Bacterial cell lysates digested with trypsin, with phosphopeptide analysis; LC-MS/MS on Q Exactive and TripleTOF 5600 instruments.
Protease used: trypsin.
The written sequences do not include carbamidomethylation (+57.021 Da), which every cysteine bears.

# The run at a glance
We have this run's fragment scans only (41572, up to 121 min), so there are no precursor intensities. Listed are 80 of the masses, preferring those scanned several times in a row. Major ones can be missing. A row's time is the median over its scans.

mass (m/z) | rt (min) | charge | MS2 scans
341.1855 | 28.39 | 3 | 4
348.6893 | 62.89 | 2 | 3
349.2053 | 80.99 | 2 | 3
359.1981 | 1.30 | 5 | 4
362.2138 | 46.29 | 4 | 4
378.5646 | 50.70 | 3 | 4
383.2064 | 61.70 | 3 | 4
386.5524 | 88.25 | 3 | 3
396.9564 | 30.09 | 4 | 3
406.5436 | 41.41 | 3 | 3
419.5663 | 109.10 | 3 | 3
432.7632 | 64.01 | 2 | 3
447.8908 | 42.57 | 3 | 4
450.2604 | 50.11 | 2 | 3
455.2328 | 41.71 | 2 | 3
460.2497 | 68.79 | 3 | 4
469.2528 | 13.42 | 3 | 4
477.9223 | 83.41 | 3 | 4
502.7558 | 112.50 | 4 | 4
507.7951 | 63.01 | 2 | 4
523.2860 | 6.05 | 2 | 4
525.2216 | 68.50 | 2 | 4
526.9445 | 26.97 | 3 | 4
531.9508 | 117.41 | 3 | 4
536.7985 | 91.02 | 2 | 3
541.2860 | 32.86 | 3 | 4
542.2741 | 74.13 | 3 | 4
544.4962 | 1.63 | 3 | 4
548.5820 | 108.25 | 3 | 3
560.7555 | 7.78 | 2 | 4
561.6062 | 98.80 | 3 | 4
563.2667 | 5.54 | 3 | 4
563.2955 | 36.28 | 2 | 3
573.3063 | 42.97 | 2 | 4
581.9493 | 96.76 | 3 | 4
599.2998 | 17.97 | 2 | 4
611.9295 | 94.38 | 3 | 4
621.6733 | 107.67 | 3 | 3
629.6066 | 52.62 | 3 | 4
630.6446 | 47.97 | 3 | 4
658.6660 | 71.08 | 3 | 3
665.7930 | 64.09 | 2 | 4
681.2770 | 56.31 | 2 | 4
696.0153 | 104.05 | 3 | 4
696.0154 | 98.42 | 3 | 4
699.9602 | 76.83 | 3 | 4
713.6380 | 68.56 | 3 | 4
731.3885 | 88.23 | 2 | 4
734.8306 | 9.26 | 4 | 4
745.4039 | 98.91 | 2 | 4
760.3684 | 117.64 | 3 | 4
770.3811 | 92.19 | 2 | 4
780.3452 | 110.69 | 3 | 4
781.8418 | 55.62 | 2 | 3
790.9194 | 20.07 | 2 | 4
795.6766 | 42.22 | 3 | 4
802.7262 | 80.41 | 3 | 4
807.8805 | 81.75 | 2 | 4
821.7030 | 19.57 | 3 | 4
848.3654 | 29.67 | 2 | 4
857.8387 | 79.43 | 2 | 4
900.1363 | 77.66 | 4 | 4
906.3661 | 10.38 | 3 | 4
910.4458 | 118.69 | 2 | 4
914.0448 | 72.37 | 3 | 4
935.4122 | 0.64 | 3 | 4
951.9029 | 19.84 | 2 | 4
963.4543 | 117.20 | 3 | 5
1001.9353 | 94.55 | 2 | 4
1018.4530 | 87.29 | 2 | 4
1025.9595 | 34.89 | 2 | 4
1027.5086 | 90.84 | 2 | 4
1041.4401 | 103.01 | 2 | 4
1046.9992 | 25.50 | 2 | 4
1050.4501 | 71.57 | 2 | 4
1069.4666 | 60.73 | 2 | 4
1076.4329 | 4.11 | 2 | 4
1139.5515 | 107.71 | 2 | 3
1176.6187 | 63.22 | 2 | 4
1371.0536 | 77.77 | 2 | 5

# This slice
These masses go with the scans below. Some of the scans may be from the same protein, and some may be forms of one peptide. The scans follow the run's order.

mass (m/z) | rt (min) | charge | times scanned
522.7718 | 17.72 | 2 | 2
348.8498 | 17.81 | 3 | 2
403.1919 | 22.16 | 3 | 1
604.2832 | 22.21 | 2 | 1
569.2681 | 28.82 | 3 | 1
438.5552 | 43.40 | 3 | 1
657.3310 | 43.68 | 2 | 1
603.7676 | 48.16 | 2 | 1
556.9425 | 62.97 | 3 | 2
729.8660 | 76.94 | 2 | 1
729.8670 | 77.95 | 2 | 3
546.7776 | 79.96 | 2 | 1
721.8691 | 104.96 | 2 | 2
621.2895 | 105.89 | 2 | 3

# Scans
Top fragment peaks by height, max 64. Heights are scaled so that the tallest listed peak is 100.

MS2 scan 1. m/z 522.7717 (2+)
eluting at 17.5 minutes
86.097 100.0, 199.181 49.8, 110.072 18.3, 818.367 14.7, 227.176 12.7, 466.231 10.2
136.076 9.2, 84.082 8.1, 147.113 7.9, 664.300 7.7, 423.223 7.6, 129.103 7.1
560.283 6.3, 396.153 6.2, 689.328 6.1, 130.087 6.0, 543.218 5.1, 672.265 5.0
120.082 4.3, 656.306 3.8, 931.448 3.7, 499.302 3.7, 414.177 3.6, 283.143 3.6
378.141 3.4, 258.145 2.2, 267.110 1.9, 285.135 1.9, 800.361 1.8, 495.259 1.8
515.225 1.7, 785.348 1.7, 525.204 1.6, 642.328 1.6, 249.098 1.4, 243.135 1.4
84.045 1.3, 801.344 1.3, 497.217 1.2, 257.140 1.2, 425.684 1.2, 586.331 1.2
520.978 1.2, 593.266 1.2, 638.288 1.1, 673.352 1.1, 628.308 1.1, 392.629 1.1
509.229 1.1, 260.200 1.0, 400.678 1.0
Ion assignments: 84.045 = E-H2O immonium; 84.082 = K-NH3 immonium; 86.097 = L/I immonium; 110.072 = H immonium; 120.082 = F immonium; 129.103 = y1-H2O; 130.087 = y1-NH3; 147.113 = y1; 199.181 = a2; 227.176 = b2; 243.135 = LE internal; 249.098 = EH-H2O internal; 257.140 = HF-CO internal; 258.145 = y2-H2O; 267.110 = EH internal; 285.135 = HF internal; 378.141 = EEH-H2O internal; 396.153 = EEH internal; 400.678 = y6-H2O++; 414.177 = EHF internal; 423.223 = y3; 466.231 = y7++; 543.218 = EEHF internal; 560.283 = y4; 689.328 = y5; 800.361 = y6-H2O; 801.344 = y6-NH3; 818.367 = y6; 931.448 = y7
Possible identities:
- ILEEHFEK | 99%

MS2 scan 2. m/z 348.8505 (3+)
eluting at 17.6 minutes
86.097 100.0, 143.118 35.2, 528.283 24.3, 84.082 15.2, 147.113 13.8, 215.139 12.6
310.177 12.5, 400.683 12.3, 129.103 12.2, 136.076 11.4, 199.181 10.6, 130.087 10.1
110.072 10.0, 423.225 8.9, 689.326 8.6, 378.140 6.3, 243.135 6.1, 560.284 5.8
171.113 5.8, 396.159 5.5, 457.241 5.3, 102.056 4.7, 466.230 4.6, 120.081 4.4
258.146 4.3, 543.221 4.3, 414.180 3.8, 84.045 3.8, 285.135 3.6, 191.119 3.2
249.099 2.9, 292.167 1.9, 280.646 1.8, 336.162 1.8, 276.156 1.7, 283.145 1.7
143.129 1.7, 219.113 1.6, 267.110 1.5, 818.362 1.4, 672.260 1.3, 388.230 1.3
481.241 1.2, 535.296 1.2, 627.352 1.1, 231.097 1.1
The same neutral mass as scan 1, in a different charge state and at about the same time. The peaks in common include scan 1's y1, y3, y4, y5, y6 and y7++.
Ion assignments: 84.045 = E-H2O immonium; 84.082 = K-NH3 immonium; 86.097 = L/I immonium; 102.056 = E immonium; 110.072 = H immonium; 120.081 = F immonium; 129.103 = y1-H2O; 130.087 = y1-NH3; 147.113 = y1; 199.181 = a2; 215.139 = LE-CO internal; 243.135 = LE internal; 249.099 = EH-H2O internal; 258.146 = y2-H2O; 267.110 = EH internal; 276.156 = y2; 280.646 = y4++; 285.135 = HF internal; 336.162 = y5-H2O++; 400.683 = y6-H2O++; 414.180 = EHF internal; 423.225 = y3; 466.230 = y7++; 543.221 = EEHF internal; 560.284 = y4; 689.326 = y5; 818.362 = y6
Possible identities:
- ILEEHFEK | 99%

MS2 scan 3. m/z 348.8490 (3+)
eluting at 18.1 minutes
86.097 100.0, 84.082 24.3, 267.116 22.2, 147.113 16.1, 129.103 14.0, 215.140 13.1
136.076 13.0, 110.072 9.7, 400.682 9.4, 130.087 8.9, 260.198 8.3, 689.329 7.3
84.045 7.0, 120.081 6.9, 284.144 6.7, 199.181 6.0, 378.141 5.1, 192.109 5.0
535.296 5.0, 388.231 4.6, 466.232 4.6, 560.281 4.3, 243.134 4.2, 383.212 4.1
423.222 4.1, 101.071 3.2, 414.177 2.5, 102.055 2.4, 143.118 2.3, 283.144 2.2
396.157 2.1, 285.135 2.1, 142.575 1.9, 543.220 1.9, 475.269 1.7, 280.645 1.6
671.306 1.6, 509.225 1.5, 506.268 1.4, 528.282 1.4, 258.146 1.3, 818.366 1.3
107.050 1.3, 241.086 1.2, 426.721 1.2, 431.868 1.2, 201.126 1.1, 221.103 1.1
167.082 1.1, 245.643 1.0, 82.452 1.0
The same neutral mass as scan 1, at another charge. Shared peaks include that scan's y1, y3, y4, y5, y6 and y7++.
Ion assignments: 84.045 = E-H2O immonium; 84.082 = K-NH3 immonium; 86.097 = L/I immonium; 102.055 = E immonium; 110.072 = H immonium; 120.081 = F immonium; 129.103 = y1-H2O; 130.087 = y1-NH3; 147.113 = y1; 199.181 = a2; 215.140 = LE-CO internal; 243.134 = LE internal; 258.146 = y2-H2O; 280.645 = y4++; 285.135 = HF internal; 400.682 = y6-H2O++; 414.177 = EHF internal; 423.222 = y3; 466.232 = y7++; 543.220 = EEHF internal; 560.281 = y4; 671.306 = y5-H2O; 689.329 = y5; 818.366 = y6
Possible identities:
- ILEEHFEK | 99%

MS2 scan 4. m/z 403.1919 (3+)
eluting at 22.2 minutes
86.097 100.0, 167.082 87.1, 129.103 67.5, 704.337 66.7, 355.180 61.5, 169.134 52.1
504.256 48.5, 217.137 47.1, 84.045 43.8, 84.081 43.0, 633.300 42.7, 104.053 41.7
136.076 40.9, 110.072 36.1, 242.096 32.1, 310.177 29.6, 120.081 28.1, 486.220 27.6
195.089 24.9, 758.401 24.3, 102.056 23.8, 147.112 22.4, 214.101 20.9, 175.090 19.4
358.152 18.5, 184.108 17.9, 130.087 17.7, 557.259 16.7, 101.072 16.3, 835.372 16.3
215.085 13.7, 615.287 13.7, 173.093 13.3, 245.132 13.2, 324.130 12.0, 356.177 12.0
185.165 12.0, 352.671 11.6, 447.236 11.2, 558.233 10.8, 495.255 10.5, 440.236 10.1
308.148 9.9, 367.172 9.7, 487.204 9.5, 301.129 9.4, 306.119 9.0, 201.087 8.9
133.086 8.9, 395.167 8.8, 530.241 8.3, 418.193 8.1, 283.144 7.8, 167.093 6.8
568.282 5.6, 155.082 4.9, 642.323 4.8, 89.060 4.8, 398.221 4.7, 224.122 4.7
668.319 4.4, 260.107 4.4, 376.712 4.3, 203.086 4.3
Ion assignments: 84.045 = E-H2O immonium; 84.081 = K-NH3 immonium; 86.097 = L/I immonium; 101.072 = a1; 102.056 = E immonium; 104.053 = M immonium; 110.072 = H immonium; 129.103 = y1-H2O; 130.087 = y1-NH3; 136.076 = Y immonium; 147.112 = y1; 167.093 = GH-CO internal; 173.093 = AE-CO internal; 175.090 = MA-CO internal; 195.089 = GH internal; 201.087 = AE internal; 203.086 = MA internal; 217.137 = ML-CO internal; 224.122 = y3++; 242.096 = b2-H2O; 245.132 = ML internal; 260.107 = b2; 301.129 = HY internal; 306.119 = EGH-H2O internal; 308.148 = y5-H2O++; 310.177 = y2; 324.130 = EGH internal; 352.671 = y6++; 355.180 = b3-H2O; 358.152 = GHY internal; 395.167 = AEGH internal; 418.193 = y7++; 447.236 = y3; 486.220 = b4-H2O; 487.204 = b4-NH3; 504.256 = y4; 557.259 = b5-H2O; 615.287 = y5-H2O; 633.300 = y5; 704.337 = y6; 835.372 = y7
Possible identities:
- QMLMAEGHYK | 99%

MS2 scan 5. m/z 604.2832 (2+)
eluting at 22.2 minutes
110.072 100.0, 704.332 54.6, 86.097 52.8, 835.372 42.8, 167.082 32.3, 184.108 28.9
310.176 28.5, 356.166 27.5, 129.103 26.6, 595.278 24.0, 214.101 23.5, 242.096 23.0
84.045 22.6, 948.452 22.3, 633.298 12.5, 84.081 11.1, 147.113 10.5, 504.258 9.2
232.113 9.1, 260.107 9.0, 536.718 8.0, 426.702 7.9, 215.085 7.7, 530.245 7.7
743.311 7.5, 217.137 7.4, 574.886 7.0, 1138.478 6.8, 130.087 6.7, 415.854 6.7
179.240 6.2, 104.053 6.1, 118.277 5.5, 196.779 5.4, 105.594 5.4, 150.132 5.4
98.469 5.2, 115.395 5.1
The same neutral mass as scan 4, at another charge and at about the same time. Recurring here: scan 4's b2, y1, y2, y4, y5, y6 and y7.
Ion assignments: 84.045 = E-H2O immonium; 84.081 = K-NH3 immonium; 86.097 = L/I immonium; 104.053 = M immonium; 110.072 = H immonium; 129.103 = y1-H2O; 130.087 = y1-NH3; 147.113 = y1; 232.113 = a2; 242.096 = b2-H2O; 260.107 = b2; 310.176 = y2; 356.166 = b3-NH3; 504.258 = y4; 595.278 = prec-H2O++; 633.298 = y5; 704.332 = y6; 743.311 = b7-H2O; 835.372 = y7; 948.452 = y8
Possible identities:
- QMLMAEGHYK | 99%

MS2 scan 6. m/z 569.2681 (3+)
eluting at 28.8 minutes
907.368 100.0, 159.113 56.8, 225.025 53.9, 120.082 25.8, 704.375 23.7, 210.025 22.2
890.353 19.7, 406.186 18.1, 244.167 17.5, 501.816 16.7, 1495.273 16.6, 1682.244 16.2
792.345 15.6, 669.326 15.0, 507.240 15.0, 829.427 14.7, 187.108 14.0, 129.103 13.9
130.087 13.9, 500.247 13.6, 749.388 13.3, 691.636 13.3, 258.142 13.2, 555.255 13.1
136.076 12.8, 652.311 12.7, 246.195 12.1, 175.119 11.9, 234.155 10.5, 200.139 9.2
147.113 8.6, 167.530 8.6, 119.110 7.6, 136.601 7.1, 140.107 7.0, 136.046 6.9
Ion assignments: none
Possible identities: no peptide assigned

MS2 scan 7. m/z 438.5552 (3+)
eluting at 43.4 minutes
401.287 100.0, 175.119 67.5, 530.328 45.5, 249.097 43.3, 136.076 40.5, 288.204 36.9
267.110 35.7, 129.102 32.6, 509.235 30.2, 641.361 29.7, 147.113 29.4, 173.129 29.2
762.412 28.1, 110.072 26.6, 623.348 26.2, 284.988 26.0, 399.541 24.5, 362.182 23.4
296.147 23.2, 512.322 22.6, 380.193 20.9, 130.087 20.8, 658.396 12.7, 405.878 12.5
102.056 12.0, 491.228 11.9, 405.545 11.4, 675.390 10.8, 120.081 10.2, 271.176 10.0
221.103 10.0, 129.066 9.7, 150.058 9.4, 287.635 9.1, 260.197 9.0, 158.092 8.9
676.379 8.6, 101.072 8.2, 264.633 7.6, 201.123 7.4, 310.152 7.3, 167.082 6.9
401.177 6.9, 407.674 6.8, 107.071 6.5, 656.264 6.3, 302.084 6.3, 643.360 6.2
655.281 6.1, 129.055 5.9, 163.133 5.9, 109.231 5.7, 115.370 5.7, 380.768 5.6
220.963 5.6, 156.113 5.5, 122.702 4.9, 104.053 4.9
Ion assignments: 101.072 = Q immonium; 102.056 = a1; 104.053 = M immonium; 110.072 = H immonium; 158.092 = y1-NH3; 175.119 = y1; 249.097 = b2-H2O; 267.110 = b2; 271.176 = y2-NH3; 288.204 = y2; 362.182 = b3-H2O; 380.193 = b3; 401.287 = y3; 491.228 = b4-H2O; 509.235 = b4; 512.322 = y4-H2O; 530.328 = y4; 641.361 = y5-NH3; 656.264 = b5; 658.396 = y5
Possible identities:
- EHLEM(ox)QELLR | 99%

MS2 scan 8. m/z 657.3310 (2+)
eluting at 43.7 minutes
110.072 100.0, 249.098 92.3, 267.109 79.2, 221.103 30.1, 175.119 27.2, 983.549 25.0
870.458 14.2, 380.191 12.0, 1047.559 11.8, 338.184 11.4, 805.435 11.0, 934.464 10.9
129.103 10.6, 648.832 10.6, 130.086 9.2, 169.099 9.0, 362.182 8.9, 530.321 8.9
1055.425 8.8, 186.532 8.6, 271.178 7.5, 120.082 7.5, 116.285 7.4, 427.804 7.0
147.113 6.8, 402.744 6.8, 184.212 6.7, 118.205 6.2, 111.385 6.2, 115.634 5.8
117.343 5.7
The same neutral mass as scan 7, at another charge and at about the same time. The peaks in common include that scan's b2, b3, y1 and y4.
Ion assignments: 110.072 = H immonium; 175.119 = y1; 249.098 = b2-H2O; 267.109 = b2; 271.178 = y2-NH3; 362.182 = b3-H2O; 380.191 = b3; 530.321 = y4; 805.435 = y6; 934.464 = y7; 983.549 = y8-CH4SO; 1047.559 = y8
Possible identities:
- EHLEM(ox)QELLR | 99%

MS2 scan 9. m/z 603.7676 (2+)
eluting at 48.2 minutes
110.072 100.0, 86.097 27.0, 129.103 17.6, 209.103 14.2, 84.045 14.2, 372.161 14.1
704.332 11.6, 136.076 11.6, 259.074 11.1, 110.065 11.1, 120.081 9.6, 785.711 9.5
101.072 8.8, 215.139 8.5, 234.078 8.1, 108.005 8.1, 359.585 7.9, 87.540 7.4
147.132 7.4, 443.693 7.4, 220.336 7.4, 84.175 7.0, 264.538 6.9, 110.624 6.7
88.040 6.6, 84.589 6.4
Ion assignments: 84.045 = a1; 86.097 = L/I immonium; 101.072 = Q immonium; 110.072 = H immonium; 129.103 = y1-H2O; 136.076 = Y immonium; 259.074 = b2; 372.161 = b3; 704.332 = y6
Possible identities:
- (pyro)-QM(ox)LMAEGHYK | 90%

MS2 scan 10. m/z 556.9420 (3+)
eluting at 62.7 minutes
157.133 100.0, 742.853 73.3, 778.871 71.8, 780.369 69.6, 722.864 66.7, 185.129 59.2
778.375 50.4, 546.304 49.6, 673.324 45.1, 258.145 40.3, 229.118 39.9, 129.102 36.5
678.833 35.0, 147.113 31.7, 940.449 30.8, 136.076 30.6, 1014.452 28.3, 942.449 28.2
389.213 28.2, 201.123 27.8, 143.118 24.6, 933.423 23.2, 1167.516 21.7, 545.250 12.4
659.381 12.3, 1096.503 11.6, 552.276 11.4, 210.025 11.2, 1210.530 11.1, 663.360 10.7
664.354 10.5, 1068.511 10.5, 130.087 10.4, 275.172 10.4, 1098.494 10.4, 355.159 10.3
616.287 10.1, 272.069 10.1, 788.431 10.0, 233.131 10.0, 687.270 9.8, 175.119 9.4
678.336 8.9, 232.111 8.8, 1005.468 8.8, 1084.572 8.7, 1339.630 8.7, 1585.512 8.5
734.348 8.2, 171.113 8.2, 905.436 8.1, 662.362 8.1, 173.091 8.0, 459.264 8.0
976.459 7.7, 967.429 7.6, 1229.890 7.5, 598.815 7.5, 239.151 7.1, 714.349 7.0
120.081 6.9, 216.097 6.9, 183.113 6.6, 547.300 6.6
Ion assignments: 120.081 = F immonium; 129.102 = y1-H2O; 130.087 = y1-NH3; 136.076 = Y immonium; 147.113 = y1; 157.133 = a2; 185.129 = b2; 258.145 = y2-NH3; 275.172 = y2; 389.213 = y3; 545.250 = ECVR internal; 552.276 = y4; 678.336 = y11++; 734.348 = y12-NH3++; 742.853 = y12++; 778.375 = y13++; 778.871 = y13++ 13C; 940.449 = y8
Possible identities:
- LAECVRPSGFYNQK | 99%

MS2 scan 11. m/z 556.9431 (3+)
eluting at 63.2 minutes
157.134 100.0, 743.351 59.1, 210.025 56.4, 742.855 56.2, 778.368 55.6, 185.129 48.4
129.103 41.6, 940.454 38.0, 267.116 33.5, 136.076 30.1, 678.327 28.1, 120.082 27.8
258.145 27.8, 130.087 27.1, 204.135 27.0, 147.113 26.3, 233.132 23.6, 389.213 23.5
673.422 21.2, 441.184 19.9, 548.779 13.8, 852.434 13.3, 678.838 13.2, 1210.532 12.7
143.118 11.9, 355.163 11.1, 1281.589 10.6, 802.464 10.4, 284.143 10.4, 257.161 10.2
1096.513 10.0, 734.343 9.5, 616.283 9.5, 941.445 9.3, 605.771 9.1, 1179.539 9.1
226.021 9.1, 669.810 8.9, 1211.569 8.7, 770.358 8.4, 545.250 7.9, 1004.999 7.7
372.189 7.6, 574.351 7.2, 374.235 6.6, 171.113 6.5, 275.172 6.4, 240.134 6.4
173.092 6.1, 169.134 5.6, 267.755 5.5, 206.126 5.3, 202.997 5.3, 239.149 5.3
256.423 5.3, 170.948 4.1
The same precursor as scan 10. Shared peaks include that scan's b2, y1, y2, y3, y8, y11++, y12++ and y13++.
Ion assignments: 120.082 = F immonium; 129.103 = y1-H2O; 130.087 = y1-NH3; 136.076 = Y immonium; 147.113 = y1; 157.134 = a2; 185.129 = b2; 257.161 = y2-H2O; 258.145 = y2-NH3; 275.172 = y2; 372.189 = y3-NH3; 389.213 = y3; 545.250 = ECVR internal; 548.779 = y9++; 669.810 = y11-NH3++; 678.327 = y11++; 734.343 = y12-NH3++; 742.855 = y12++; 743.351 = y12++ 13C; 778.368 = y13++; 940.454 = y8
Possible identities:
- LAECVRPSGFYNQK | 99%

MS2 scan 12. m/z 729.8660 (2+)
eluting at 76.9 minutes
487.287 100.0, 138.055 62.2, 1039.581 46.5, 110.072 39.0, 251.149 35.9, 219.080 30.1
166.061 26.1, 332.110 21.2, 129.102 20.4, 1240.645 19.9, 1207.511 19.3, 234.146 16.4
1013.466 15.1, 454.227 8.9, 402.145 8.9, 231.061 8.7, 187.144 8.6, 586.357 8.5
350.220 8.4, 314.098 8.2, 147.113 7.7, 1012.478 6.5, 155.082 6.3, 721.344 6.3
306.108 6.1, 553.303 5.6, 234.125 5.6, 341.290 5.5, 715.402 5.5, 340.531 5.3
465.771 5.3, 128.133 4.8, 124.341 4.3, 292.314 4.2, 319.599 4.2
Ion assignments: 129.102 = y1-H2O; 147.113 = y1; 155.082 = b2-CH4SO; 219.080 = b2; 234.146 = y2; 306.108 = b3; 402.145 = b4-H2O; 454.227 = PNLE internal; 487.287 = y5; 586.357 = y6; 715.402 = y7; 721.344 = prec-NH3++; 1039.581 = y10; 1240.645 = y12
Possible identities:
- AM(ox)SNPNLEVPGVSK | 99%

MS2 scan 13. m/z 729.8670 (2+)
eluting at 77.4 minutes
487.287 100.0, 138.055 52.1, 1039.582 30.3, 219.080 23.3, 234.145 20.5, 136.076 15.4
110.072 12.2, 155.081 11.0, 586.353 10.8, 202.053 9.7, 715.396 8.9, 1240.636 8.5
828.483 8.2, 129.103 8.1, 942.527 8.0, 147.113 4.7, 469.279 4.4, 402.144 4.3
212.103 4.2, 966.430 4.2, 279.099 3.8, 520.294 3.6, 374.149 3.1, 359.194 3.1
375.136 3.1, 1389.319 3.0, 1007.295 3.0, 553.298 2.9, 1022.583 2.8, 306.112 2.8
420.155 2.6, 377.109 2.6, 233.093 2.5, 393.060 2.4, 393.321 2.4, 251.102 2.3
The same precursor as scan 12. Shared peaks include scan 12's b2, b3, y1, y2, y5, y6, y7 and y10.
Ion assignments: 129.103 = y1-H2O; 147.113 = y1; 155.081 = b2-CH4SO; 212.103 = NP internal; 219.080 = b2; 234.145 = y2; 306.112 = b3; 402.144 = b4-H2O; 420.155 = b4; 469.279 = y5-H2O; 487.287 = y5; 520.294 = y10++; 553.298 = PNLEV internal; 586.353 = y6; 715.396 = y7; 828.483 = y8; 942.527 = y9; 1039.582 = y10
Possible identities:
- AM(ox)SNPNLEVPGVSK | 99%

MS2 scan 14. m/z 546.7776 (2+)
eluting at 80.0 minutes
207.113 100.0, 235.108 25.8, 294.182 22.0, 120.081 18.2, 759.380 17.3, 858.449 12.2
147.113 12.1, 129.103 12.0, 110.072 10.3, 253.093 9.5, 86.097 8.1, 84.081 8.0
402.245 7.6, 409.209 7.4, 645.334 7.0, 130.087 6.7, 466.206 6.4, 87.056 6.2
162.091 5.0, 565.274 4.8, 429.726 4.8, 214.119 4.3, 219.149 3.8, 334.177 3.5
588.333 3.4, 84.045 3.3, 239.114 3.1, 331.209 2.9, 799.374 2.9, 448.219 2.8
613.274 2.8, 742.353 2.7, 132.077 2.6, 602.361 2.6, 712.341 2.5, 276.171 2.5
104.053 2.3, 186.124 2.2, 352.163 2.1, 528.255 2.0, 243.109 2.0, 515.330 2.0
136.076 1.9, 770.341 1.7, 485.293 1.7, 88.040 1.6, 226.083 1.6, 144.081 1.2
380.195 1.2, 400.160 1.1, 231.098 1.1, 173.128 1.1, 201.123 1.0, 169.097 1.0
Ion assignments: 84.081 = K-NH3 immonium; 87.056 = N immonium; 88.040 = D immonium; 110.072 = H immonium; 120.081 = F immonium; 129.103 = y1-H2O; 130.087 = y1-NH3; 147.113 = y1; 186.124 = VN-CO internal; 207.113 = a2; 214.119 = VN internal; 235.108 = b2; 253.093 = HD internal; 276.171 = y2-H2O; 294.182 = y2; 334.177 = b3; 352.163 = VHD internal; 380.195 = y6++; 400.160 = HDF internal; 409.209 = y3; 429.726 = y7++; 448.219 = b4; 466.206 = NVHD internal; 528.255 = y4-H2O; 645.334 = y5; 742.353 = y6-NH3; 759.380 = y6; 799.374 = b7; 858.449 = y7
Possible identities:
- SFVNVHDFK | 99%
Another precursor seems to contribute: NQLAHTLNGSSLAVGR (3+), giving 243.109 = b2; 331.209 = y3; 402.245 = y4; 515.330 = y5; 602.361 = y6

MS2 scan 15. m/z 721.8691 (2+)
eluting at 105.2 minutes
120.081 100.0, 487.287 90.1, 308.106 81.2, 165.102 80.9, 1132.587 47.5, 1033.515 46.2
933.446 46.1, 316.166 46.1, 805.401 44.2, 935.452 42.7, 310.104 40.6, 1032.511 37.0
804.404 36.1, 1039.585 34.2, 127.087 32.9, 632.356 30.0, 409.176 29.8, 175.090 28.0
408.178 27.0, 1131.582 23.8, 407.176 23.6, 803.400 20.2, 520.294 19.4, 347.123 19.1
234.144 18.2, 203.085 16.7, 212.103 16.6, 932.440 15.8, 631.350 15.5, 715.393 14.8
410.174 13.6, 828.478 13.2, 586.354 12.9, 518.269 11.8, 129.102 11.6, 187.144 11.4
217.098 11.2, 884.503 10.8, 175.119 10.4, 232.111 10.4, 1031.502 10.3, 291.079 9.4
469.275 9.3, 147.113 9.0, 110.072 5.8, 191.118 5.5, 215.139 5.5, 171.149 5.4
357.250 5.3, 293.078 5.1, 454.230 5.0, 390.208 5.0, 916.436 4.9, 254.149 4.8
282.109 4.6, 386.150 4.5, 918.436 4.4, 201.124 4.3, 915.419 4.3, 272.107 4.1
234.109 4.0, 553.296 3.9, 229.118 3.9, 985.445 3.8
Relative to scan 12, this peptide measures about 15.99 Da lighter. The peaks in common include that scan's y1, y2, y5, y6, y7 and y10. Shifted by that mass: that scan's b2 to 203.085.
Ion assignments: 129.102 = y1-H2O; 147.113 = y1; 175.090 = a2; 203.085 = b2; 234.144 = y2; 272.107 = b3-H2O; 386.150 = b4-H2O; 469.275 = y5-H2O; 487.287 = y5; 520.294 = y10++; 586.354 = y6; 715.393 = y7; 828.478 = y8; 1039.585 = y10
Possible identities:
- AMSNPNLEVPGVSK | 99%

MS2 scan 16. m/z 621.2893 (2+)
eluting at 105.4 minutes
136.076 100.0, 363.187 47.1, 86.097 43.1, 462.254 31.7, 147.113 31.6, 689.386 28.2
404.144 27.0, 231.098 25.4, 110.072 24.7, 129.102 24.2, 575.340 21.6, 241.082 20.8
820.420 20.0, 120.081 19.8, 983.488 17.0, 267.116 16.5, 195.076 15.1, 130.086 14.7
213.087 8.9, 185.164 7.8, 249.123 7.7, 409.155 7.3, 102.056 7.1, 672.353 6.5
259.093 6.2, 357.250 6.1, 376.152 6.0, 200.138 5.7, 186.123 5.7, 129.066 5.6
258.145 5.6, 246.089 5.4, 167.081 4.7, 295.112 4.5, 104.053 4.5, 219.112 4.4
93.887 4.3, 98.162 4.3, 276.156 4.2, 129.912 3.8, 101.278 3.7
Ion assignments: 86.097 = L/I immonium; 102.056 = a1; 104.053 = M immonium; 129.102 = y1-H2O; 130.086 = y1-NH3; 136.076 = Y immonium; 147.113 = y1; 231.098 = a2; 241.082 = b2-H2O; 246.089 = MN internal; 258.145 = y2-H2O; 259.093 = b2; 267.116 = YM-CO internal; 276.156 = y2; 295.112 = YM internal; 363.187 = y3; 404.144 = b3-H2O; 409.155 = YMN internal; 462.254 = y4; 575.340 = y5; 672.353 = y6-NH3; 689.386 = y6; 820.420 = y7; 983.488 = y8
Possible identities:
- EEYMNLVSEK | 99%

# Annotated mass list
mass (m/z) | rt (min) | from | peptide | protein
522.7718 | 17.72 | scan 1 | ILEEHFEK | SurA protein (A0A7K1P1R7)
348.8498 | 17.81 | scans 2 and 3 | ILEEHFEK | SurA protein (A0A7K1P1R7)
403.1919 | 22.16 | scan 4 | QMLMAEGHYK | SurA protein (A0A7K1P1R7)
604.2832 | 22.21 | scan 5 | QMLMAEGHYK | SurA protein (A0A7K1P1R7)
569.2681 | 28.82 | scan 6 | not assigned | -
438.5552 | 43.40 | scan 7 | EHLEM(ox)QELLR | SurA protein (A0A7K1P1R7)
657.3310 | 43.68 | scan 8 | EHLEM(ox)QELLR | SurA protein (A0A7K1P1R7)
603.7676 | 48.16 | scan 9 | (pyro)-QM(ox)LMAEGHYK | SurA protein (A0A7K1P1R7)
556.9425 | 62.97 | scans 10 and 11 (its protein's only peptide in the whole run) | LAECVRPSGFYNQK | 3-methyladenine DNA glycosylase (A0AAE7TSK7) (rests on one peptide)
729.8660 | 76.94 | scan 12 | AM(ox)SNPNLEVPGVSK | SurA protein (A0A7K1P1R7)
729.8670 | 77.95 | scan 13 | AM(ox)SNPNLEVPGVSK | SurA protein (A0A7K1P1R7)
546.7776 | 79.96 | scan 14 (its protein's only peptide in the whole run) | SFVNVHDFK | Alpha-(1,3)-fucosyltransferase (A0ABD7CDU9) (rests on one peptide)
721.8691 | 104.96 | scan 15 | AMSNPNLEVPGVSK | SurA protein (A0A7K1P1R7)
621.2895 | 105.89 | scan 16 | EEYMNLVSEK | acnB

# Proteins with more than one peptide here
- Scans 1, 2, 3, 4, 5, 7, 8, 9, 12, 13 and 15: 4 peptides of SurA protein (F7218_06680, A0A7K1P1R7). These scans cover residues 228-237, 245-254, 302-315 and 387-394 of its 406 residues.